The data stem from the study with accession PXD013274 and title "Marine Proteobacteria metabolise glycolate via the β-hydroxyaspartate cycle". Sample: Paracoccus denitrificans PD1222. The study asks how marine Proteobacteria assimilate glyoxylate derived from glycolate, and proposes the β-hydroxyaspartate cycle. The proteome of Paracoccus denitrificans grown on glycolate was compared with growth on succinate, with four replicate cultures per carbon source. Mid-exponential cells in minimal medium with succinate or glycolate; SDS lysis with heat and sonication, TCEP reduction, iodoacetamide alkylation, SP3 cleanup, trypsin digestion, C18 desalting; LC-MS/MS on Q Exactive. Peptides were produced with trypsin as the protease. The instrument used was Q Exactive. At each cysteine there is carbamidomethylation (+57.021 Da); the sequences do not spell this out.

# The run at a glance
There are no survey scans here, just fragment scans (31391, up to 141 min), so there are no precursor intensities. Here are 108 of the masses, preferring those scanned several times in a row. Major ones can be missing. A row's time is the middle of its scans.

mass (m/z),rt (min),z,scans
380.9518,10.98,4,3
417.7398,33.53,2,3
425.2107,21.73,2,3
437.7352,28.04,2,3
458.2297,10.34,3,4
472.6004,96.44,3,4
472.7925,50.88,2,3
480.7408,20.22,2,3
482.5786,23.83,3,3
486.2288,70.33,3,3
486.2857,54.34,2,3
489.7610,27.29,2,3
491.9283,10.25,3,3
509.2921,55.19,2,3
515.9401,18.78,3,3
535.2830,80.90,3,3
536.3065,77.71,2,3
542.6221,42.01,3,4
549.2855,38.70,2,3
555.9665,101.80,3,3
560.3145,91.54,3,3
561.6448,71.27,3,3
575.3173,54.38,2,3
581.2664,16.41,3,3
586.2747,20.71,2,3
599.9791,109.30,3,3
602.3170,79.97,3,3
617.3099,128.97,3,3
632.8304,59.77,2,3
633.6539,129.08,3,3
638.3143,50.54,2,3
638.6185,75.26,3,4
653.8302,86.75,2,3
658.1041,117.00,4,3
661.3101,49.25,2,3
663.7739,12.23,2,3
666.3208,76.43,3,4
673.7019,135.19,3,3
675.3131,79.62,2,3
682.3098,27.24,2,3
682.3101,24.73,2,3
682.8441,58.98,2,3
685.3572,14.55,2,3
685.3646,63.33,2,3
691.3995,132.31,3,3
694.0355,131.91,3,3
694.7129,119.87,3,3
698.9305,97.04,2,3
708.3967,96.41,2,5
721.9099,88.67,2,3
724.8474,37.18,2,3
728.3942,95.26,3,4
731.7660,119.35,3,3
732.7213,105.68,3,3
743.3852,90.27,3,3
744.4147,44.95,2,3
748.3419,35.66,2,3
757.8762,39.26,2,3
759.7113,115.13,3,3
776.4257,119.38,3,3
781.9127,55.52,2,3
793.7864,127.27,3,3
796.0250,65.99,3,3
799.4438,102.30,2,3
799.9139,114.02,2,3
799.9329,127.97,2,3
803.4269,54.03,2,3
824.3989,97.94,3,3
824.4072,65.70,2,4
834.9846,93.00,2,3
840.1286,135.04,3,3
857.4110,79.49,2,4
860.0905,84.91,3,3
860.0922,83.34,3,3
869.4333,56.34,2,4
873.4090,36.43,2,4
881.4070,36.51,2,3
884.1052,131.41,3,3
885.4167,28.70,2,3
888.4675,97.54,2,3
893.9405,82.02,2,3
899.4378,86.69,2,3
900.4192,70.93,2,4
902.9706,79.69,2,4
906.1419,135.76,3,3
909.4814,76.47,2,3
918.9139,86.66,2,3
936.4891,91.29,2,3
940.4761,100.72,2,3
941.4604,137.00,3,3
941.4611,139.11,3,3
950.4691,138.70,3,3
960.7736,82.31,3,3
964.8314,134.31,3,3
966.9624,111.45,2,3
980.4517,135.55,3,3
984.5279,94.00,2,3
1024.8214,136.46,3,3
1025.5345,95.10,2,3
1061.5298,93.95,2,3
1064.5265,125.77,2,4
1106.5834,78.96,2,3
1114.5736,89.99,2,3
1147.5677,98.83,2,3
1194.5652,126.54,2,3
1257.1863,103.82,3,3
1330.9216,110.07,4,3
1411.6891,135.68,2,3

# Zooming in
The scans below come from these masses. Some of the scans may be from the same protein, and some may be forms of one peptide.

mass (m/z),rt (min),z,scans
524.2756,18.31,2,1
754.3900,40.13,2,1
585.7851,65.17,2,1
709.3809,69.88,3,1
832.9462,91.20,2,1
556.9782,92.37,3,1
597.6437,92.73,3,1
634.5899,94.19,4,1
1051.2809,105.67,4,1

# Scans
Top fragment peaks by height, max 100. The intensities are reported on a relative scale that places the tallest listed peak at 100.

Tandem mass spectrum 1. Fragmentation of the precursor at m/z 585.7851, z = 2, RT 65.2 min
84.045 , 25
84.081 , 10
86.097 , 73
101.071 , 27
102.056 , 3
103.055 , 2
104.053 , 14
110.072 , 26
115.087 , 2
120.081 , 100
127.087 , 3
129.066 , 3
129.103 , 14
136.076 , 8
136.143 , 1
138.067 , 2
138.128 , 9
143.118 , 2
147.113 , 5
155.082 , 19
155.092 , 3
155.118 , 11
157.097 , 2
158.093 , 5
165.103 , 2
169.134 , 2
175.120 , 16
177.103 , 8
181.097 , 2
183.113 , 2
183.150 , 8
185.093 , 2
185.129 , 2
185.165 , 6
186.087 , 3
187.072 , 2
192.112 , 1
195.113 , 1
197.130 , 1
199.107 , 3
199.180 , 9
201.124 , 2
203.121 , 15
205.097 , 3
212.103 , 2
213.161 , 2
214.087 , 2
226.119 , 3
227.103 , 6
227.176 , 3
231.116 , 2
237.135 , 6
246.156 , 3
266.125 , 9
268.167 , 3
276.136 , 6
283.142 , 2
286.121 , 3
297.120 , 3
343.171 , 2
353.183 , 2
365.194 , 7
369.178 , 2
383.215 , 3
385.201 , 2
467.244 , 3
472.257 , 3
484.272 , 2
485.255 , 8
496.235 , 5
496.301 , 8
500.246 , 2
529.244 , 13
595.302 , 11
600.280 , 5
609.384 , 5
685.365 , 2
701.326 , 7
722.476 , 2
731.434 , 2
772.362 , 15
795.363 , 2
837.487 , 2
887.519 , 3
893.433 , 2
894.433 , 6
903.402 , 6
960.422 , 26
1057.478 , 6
Suggested sequence: LPGMATDFYR [0.99]
From: AMP nucleosidase (amn, A1AZ24)
Fragment assignments:
| m/z | ion |
|---|---|
| 86.097 | imm. L/I |
| 104.053 | imm. M |
| 120.081 | imm. F |
| 127.087 | int(PG-28) |
| 136.076 | imm. Y |
| 155.082 | int(PG) |
| 158.093 | y1-17 |
| 175.120 | y1 |
| 183.150 | a2 |
| 268.167 | b3 |
| 286.121 | int(PGM) |
| 467.244 | y3-18 |
| 485.255 | y3 |
| 529.244 | y9(2+) |
| 600.280 | y4 |
| 701.326 | y5 |
| 772.362 | y6 |
| 903.402 | y7 |
| 960.422 | y8 |
| 1057.478 | y9 |

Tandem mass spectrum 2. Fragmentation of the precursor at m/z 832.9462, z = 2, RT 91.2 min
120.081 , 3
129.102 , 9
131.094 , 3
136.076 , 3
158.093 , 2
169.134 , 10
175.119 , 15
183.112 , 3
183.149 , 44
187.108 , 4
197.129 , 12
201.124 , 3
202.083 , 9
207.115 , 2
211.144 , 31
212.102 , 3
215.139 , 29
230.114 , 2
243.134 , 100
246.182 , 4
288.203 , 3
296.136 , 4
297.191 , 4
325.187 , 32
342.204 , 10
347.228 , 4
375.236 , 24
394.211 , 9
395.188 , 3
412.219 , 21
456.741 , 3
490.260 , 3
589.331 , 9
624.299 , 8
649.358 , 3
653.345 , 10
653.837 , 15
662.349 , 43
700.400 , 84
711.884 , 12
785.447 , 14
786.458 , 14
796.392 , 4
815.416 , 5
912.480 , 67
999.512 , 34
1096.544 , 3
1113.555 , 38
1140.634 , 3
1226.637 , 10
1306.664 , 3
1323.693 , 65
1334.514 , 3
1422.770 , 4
Suggested sequence: IEVPLNSPDPLDSIR [0.99]
From: 2-keto-3-deoxy-phosphogalactonate aldolase (Pden_2749, A1B5N9)
Fragment assignments:
| m/z | ion |
|---|---|
| 158.093 | y1-17 |
| 169.134 | int(VP-28) |
| 175.119 | y1 |
| 183.112 | int(SI-18) |
| 183.149 | int(PL-28) |
| 197.129 | int(VP) |
| 201.124 | int(SI) |
| 202.083 | int(NS) |
| 211.144 | int(PL) |
| 215.139 | a2 |
| 243.134 | b2 |
| 288.203 | y2 |
| 325.187 | int(PLN) |
| 342.204 | b3 |
| 375.236 | y3 |
| 412.219 | int(PLNS) |
| 456.741 | y8(2+) |
| 490.260 | y4 |
| 624.299 | int(PLNSPD) |
| 649.358 | b6-17 |
| 653.345 | y12-18(2+) |
| 653.837 | y12-17(2+) |
| 662.349 | y12(2+) |
| 700.400 | y6 |
| 711.884 | y13(2+) |
| 912.480 | y8 |
| 999.512 | y9 |
| 1113.555 | y10 |
| 1226.637 | y11 |
| 1306.664 | y12-17 |
| 1323.693 | y12 |
| 1422.770 | y13 |

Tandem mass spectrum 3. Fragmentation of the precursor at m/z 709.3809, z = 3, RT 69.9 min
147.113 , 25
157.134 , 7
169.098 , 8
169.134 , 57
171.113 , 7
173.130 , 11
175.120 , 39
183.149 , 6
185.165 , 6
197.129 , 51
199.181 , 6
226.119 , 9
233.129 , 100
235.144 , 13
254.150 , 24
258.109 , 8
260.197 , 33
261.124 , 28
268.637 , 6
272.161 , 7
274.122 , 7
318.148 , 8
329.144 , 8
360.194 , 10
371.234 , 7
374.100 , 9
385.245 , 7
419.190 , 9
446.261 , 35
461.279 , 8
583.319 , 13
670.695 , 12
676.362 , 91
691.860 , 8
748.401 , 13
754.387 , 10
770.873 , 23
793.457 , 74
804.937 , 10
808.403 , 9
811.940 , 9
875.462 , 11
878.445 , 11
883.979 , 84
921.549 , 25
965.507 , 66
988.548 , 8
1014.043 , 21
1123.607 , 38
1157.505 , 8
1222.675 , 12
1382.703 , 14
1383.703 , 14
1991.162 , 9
Suggested sequence: VPYGTLLCVSDKPLHGELK [0.99]
From: AMP nucleosidase (amn, A1AZ24)
Fragment assignments:
| m/z | ion |
|---|---|
| 147.113 | y1 |
| 169.134 | a2 |
| 197.129 | b2 |
| 233.129 | int(PY-28) |
| 254.150 | int(GTL-18) |
| 260.197 | y2 |
| 261.124 | int(PY) |
| 272.161 | int(GTL) |
| 274.122 | int(LC) |
| 360.194 | b3 |
| 371.234 | y3-18 |
| 385.245 | int(GTLL) |
| 419.190 | int(PYGT) |
| 446.261 | y4 |
| 461.279 | y8(2+) |
| 583.319 | y5 |
| 676.362 | y18(3+) |
| 691.860 | y12(2+) |
| 748.401 | y13(2+) |
| 793.457 | y7 |
| 804.937 | y14(2+) |
| 875.462 | y16-17(2+) |
| 883.979 | y16(2+) |
| 921.549 | y8 |
| 965.507 | y17(2+) |
| 1014.043 | y18(2+) |
| 1123.607 | y10 |
| 1222.675 | y11 |
| 1382.703 | y12 |
| 1383.703 | y12 isotope |

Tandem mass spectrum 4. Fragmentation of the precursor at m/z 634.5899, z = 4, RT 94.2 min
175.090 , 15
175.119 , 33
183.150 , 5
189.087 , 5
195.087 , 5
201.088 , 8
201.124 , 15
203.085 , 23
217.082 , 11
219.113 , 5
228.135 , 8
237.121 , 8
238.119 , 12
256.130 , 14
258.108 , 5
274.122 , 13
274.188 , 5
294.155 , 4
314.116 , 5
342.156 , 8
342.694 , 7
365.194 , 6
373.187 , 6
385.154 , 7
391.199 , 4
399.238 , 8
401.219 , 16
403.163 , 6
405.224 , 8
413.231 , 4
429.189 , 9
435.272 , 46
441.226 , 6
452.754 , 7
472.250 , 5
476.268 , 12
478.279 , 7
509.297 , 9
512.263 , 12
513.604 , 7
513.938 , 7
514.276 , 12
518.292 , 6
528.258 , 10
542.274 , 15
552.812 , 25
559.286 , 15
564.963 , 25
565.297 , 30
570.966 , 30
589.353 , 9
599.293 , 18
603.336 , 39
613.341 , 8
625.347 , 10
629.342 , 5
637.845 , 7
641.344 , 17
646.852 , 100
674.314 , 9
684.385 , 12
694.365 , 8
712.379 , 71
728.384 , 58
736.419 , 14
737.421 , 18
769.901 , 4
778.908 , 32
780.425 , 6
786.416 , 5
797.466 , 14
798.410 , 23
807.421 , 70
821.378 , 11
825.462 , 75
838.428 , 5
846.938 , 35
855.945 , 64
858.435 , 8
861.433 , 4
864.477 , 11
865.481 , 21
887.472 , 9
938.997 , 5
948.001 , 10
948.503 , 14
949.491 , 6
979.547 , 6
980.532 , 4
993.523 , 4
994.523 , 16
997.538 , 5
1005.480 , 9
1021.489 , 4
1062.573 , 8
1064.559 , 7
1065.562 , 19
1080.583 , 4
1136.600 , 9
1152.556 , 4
Suggested sequence: LSFGHVALPGTYSTSITRPDLFR [0.99]
From: AMP nucleosidase (amn, A1AZ24)
Fragment assignments:
| m/z | ion |
|---|---|
| 175.119 | y1 |
| 189.087 | int(ST) |
| 195.087 | int(GH) |
| 201.124 | b2 |
| 238.119 | int(PGT-18) |
| 256.130 | int(PGT) |
| 294.155 | int(GHV) |
| 342.156 | int(FGH) |
| 365.194 | int(GHVA) |
| 413.231 | b8(2+) |
| 429.189 | int(SFGH) |
| 435.272 | y3 |
| 441.226 | int(FGHV) |
| 452.754 | y7(2+) |
| 509.297 | y8(2+) |
| 514.276 | a5 |
| 542.274 | b5 |
| 552.812 | y9(2+) |
| 570.966 | y15(3+) |
| 603.336 | y10(2+) |
| 629.342 | y5-18 |
| 637.845 | y11-18(2+) |
| 641.344 | b6 |
| 646.852 | y11(2+) |
| 684.385 | a7 |
| 694.365 | b7-18 |
| 712.379 | b7 |
| 728.384 | y12(2+) |
| 769.901 | y13-18(2+) |
| 778.908 | y13(2+) |
| 797.466 | a8 |
| 798.410 | y14-18(2+) |
| 807.421 | y14(2+) |
| 825.462 | b8 |
| 846.938 | y15-18(2+) |
| 855.945 | y15(2+) |
| 887.472 | y7-17 |
| 938.997 | y17-18(2+) |
| 948.001 | y17(2+) |
| 948.503 | y17(2+) isotope |
| 993.523 | b19(2+) |
| 997.538 | y18(2+) |
| 1062.573 | b11-18 |
| 1080.583 | b11 |
Likely interfering peptide: MAAEQFLAMVR, 2+, precursor 633.82. Ions: b2 203.085, b3 274.122, y2 274.188, b4 403.163, y4 476.268, y5 589.353, y6 736.419, y7 864.477, y9 1064.559

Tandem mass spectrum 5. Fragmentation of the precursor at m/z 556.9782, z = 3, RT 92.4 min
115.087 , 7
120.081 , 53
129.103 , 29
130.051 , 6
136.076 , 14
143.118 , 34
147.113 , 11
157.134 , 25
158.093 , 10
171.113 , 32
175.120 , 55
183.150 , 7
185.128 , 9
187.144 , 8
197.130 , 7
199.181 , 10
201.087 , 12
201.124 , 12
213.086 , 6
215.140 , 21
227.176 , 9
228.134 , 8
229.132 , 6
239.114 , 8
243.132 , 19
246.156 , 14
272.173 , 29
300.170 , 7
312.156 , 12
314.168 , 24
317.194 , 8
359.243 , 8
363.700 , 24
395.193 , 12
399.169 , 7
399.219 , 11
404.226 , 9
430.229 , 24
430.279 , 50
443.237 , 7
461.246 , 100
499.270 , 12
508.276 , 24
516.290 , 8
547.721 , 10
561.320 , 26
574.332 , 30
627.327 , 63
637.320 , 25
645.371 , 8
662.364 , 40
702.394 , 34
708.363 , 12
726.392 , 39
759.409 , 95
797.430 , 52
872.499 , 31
Suggested sequence: HTFLQVALGGALGSAAR [0.99]
From: Fluoride-specific ion channel FluC (fluC, A1B057)
Fragment assignments:
| m/z | ion |
|---|---|
| 120.081 | imm. F |
| 157.134 | int(AL-28) |
| 158.093 | y1-17 |
| 175.120 | y1 |
| 185.128 | int(AL) |
| 228.134 | int(QV) |
| 229.132 | y2-17 |
| 239.114 | b2 |
| 246.156 | y2 |
| 300.170 | y3-17 |
| 314.168 | b5(2+) |
| 317.194 | y3 |
| 363.700 | b6(2+) |
| 399.219 | b7(2+) |
| 404.226 | y4 |
| 443.237 | y5-18 |
| 461.246 | y5 |
| 499.270 | b4 |
| 574.332 | y6 |
| 627.327 | b5 |
| 645.371 | y7 |
| 702.394 | y8 |
| 726.392 | b6 |
| 759.409 | y9 |
| 797.430 | b7 |
| 872.499 | y10 |
Likely interfering peptide: VAPPEALEAETMALAR, 3+, precursor 556.96. Ions: b2 171.113, y3 359.243, y4 430.279, y5 561.320, y6 662.364

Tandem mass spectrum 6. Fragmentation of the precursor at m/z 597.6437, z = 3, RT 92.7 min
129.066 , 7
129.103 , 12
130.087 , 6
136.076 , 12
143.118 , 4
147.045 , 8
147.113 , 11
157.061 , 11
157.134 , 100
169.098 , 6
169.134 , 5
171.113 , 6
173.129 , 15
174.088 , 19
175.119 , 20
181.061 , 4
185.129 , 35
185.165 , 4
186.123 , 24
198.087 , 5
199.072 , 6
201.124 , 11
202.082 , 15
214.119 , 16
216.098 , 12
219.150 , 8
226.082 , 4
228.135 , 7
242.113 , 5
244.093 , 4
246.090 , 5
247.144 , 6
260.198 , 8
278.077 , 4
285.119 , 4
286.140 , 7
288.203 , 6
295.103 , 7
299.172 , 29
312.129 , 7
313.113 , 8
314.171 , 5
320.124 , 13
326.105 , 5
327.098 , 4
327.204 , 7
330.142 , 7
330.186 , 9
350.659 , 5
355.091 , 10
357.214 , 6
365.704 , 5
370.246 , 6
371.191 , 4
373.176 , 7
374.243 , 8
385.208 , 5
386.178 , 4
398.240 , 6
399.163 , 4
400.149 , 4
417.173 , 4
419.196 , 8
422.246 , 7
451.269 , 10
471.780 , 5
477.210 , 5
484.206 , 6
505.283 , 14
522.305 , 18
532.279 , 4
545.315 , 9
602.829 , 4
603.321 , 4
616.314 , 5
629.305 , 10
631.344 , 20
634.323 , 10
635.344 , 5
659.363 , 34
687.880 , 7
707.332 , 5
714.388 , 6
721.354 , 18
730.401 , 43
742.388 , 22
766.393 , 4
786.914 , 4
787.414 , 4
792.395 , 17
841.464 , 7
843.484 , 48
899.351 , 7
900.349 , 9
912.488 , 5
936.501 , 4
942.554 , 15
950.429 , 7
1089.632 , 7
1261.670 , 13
Suggested sequence: NSQSLGDFVLAHAYLR [0.99]
From: AMP nucleosidase (amn, A1AZ24)
Fragment assignments:
| m/z | ion |
|---|---|
| 136.076 | imm. Y |
| 174.088 | a2 |
| 175.119 | y1 |
| 202.082 | b2 |
| 286.140 | int(LGD) |
| 288.203 | y2 |
| 312.129 | b3-18 |
| 313.113 | b3-17 |
| 320.124 | int(GDF) |
| 330.142 | b3 |
| 330.186 | y5(2+) |
| 365.704 | y6(2+) |
| 399.163 | b4-18 |
| 400.149 | b4-17 |
| 417.173 | b4 |
| 419.196 | int(GDFV) |
| 422.246 | y7(2+) |
| 451.269 | y3 |
| 471.780 | y8(2+) |
| 505.283 | y4-17 |
| 522.305 | y4 |
| 545.315 | y9(2+) |
| 602.829 | y10(2+) |
| 631.344 | y11(2+) |
| 659.363 | y5 |
| 687.880 | y12(2+) |
| 730.401 | y6 |
| 786.914 | y14-17(2+) |
| 787.414 | y14-17(2+) isotope |
| 843.484 | y7 |
| 942.554 | y8 |
| 1089.632 | y9 |
| 1261.670 | y11 |
Likely interfering peptide: RAGTENLIGIMGFAAAAK, 3+, precursor 597.66. Ions: y1 147.113, b6 629.305, b7 742.388, y8 766.393, b9 912.488, y10 936.501

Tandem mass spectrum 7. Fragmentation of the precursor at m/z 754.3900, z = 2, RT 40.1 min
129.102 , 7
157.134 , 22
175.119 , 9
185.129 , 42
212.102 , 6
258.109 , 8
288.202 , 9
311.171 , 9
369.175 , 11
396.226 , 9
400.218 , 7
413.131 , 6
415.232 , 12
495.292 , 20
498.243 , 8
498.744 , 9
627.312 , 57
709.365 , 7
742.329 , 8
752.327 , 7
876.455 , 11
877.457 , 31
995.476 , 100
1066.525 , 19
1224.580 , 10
Suggested sequence: ALVGTAPGVDPDGNPK [0.90]
From: Uncharacterized protein (Pden_3039, A1B6H8)
Fragment assignments:
| m/z | ion |
|---|---|
| 129.102 | y1-18 |
| 157.134 | a2 |
| 185.129 | b2 |
| 212.102 | int(NP) |
| 369.175 | int(PGVD) |
| 415.232 | y4 |
| 495.292 | b6-18 |
| 498.243 | y10(2+) |
| 498.744 | y10(2+) isotope |
| 627.312 | y6 |
| 742.329 | y7 |
| 995.476 | y10 |
| 1066.525 | y11 |
| 1224.580 | y13 |

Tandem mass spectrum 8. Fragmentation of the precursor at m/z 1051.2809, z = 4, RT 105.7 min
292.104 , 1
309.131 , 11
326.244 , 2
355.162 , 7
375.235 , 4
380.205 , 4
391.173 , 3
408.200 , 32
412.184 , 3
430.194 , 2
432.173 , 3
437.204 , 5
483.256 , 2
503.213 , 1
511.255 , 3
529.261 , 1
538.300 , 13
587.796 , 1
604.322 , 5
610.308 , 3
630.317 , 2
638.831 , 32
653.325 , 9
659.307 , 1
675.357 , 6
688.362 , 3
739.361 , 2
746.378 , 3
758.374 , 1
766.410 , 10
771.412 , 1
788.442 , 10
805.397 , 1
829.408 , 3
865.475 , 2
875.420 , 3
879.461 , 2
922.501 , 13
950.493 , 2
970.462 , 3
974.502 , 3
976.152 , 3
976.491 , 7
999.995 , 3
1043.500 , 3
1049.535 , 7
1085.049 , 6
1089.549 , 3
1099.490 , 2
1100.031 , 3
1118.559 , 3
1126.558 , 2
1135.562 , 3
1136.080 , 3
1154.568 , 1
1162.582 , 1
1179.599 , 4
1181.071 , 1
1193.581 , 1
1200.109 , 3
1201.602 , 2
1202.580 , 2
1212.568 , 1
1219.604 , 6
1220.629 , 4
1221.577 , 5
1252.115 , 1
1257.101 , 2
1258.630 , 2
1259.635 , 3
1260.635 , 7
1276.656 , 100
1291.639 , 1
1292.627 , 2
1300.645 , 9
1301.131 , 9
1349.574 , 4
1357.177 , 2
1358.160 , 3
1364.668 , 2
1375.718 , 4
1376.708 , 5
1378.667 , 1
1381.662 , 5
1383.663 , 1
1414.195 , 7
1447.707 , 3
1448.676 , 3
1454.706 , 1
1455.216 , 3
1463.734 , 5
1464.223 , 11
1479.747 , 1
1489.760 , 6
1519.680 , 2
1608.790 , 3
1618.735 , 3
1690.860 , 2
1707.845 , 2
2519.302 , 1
Suggested sequence: NHGVPVAIGESGTPMPVHFAVATQSDLNVPQEGVLDYSLR [0.99]
From: AMP nucleosidase (amn, A1AZ24)
Fragment assignments:
| m/z | ion |
|---|---|
| 292.104 | b3-17 |
| 309.131 | b3 |
| 355.162 | int(PQE) |
| 375.235 | y3 |
| 380.205 | a4 |
| 391.173 | b4-17 |
| 408.200 | b4 |
| 412.184 | int(PQEG) |
| 430.194 | int(SDLN) |
| 432.173 | int(TQSD) |
| 511.255 | int(PQEGV) |
| 538.300 | y4 |
| 604.322 | b6 |
| 610.308 | b13(2+) |
| 630.317 | y11-17(2+) |
| 638.831 | y11(2+) |
| 653.325 | y5 |
| 675.357 | b7 |
| 688.362 | y12(2+) |
| 766.410 | y6 |
| 771.412 | b8-17 |
| 788.442 | b8 |
| 865.475 | y7 |
| 922.501 | y8 |
| 974.502 | b10 |
| 976.152 | b29(3+) |
| 976.491 | b29(3+) isotope |
| 999.995 | b20(2+) |
| 1049.535 | b21(2+) |
| 1085.049 | b22(2+) |
| 1118.559 | b12 |
| 1126.558 | b23-18(2+) |
| 1135.562 | b23(2+) |
| 1162.582 | y10-17 |
| 1179.599 | y10 |
| 1201.602 | b13-18 |
| 1202.580 | b13-17 |
| 1219.604 | b13 |
| 1258.630 | y11-18 |
| 1259.635 | y11-17 |
| 1276.656 | y11 |
| 1291.639 | b26-18(2+) |
| 1300.645 | b26(2+) |
| 1357.177 | b27(2+) |
| 1375.718 | y12 |
| 1414.195 | b28(2+) |
| 1447.707 | b15 |
| 1455.216 | b29-17(2+) |
| 1463.734 | b29(2+) |
| 1464.223 | b29(2+) isotope |
| 1489.760 | y13 |
| 1707.845 | y32(2+) |

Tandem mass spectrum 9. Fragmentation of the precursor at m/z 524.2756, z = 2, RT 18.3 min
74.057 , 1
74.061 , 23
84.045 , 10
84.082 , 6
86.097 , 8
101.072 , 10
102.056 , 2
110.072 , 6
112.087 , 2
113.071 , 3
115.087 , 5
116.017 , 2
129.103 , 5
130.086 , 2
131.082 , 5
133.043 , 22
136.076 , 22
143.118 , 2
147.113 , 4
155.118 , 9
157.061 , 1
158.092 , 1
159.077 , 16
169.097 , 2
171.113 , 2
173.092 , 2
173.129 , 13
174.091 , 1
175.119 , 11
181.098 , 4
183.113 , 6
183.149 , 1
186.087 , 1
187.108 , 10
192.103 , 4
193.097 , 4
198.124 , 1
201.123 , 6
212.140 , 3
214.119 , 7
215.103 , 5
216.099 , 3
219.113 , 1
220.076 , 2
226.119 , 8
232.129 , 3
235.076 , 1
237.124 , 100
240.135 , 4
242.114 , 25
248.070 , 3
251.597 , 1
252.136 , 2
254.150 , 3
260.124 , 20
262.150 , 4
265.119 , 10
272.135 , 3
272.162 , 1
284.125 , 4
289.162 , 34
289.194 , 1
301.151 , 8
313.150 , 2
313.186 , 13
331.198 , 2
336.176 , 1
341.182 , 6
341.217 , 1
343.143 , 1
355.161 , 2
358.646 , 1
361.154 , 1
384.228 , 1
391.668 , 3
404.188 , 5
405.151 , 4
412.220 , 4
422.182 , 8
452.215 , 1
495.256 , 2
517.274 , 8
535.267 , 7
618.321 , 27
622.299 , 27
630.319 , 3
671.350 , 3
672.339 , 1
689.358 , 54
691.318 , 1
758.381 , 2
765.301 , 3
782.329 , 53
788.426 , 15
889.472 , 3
Suggested sequence: TGTVATIDNR [0.99]
From: AMP nucleosidase (amn, A1AZ24)
Fragment assignments:
| m/z | ion |
|---|---|
| 74.061 | a1 |
| 86.097 | imm. L/I |
| 112.087 | imm. R-17 |
| 131.082 | a2 |
| 158.092 | y1-17 |
| 159.077 | b2 |
| 175.119 | y1 |
| 232.129 | a3 |
| 242.114 | b3-18 |
| 254.150 | int(TVA-18) |
| 260.124 | b3 |
| 272.135 | y2-17 |
| 272.162 | int(TVA) |
| 289.162 | y2 |
| 301.151 | y5-17(2+) |
| 336.176 | y6-18(2+) |
| 341.182 | b4-18 |
| 404.188 | y3 |
| 412.220 | b5-18 |
| 517.274 | y4 |
| 618.321 | y5 |
| 671.350 | y6-18 |
| 672.339 | y6-17 |
| 689.358 | y6 |
| 788.426 | y7 |
| 889.472 | y8 |

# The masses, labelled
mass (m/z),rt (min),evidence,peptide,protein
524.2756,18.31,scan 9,TGTVATIDNR,amn
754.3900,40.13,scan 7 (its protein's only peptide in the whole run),ALVGTAPGVDPDGNPK,Uncharacterized protein (A1B6H8) (rests on one peptide)
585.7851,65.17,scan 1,LPGMATDFYR,amn
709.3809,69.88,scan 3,VPYGTLLCVSDKPLHGELK,amn
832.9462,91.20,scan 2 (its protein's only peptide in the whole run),IEVPLNSPDPLDSIR,2-keto-3-deoxy-phosphogalactonate aldolase (A1B5N9) (rests on one peptide)
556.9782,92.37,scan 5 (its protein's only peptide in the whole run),HTFLQVALGGALGSAAR,fluC (rests on one peptide)
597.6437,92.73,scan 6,NSQSLGDFVLAHAYLR,amn
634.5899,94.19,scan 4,LSFGHVALPGTYSTSITRPDLFR,amn
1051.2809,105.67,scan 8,NHGVPVAIGESGTPMPVHFAVATQSDLNVPQEGVLDYSLR,amn

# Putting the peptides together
- Scans 1, 3, 4, 6, 8 and 9: 6 peptides of AMP nucleosidase (amn, A1AZ24). These scans cover residues 80-102, 115-154, 319-334, 380-389 and 427-455 of its 494 residues.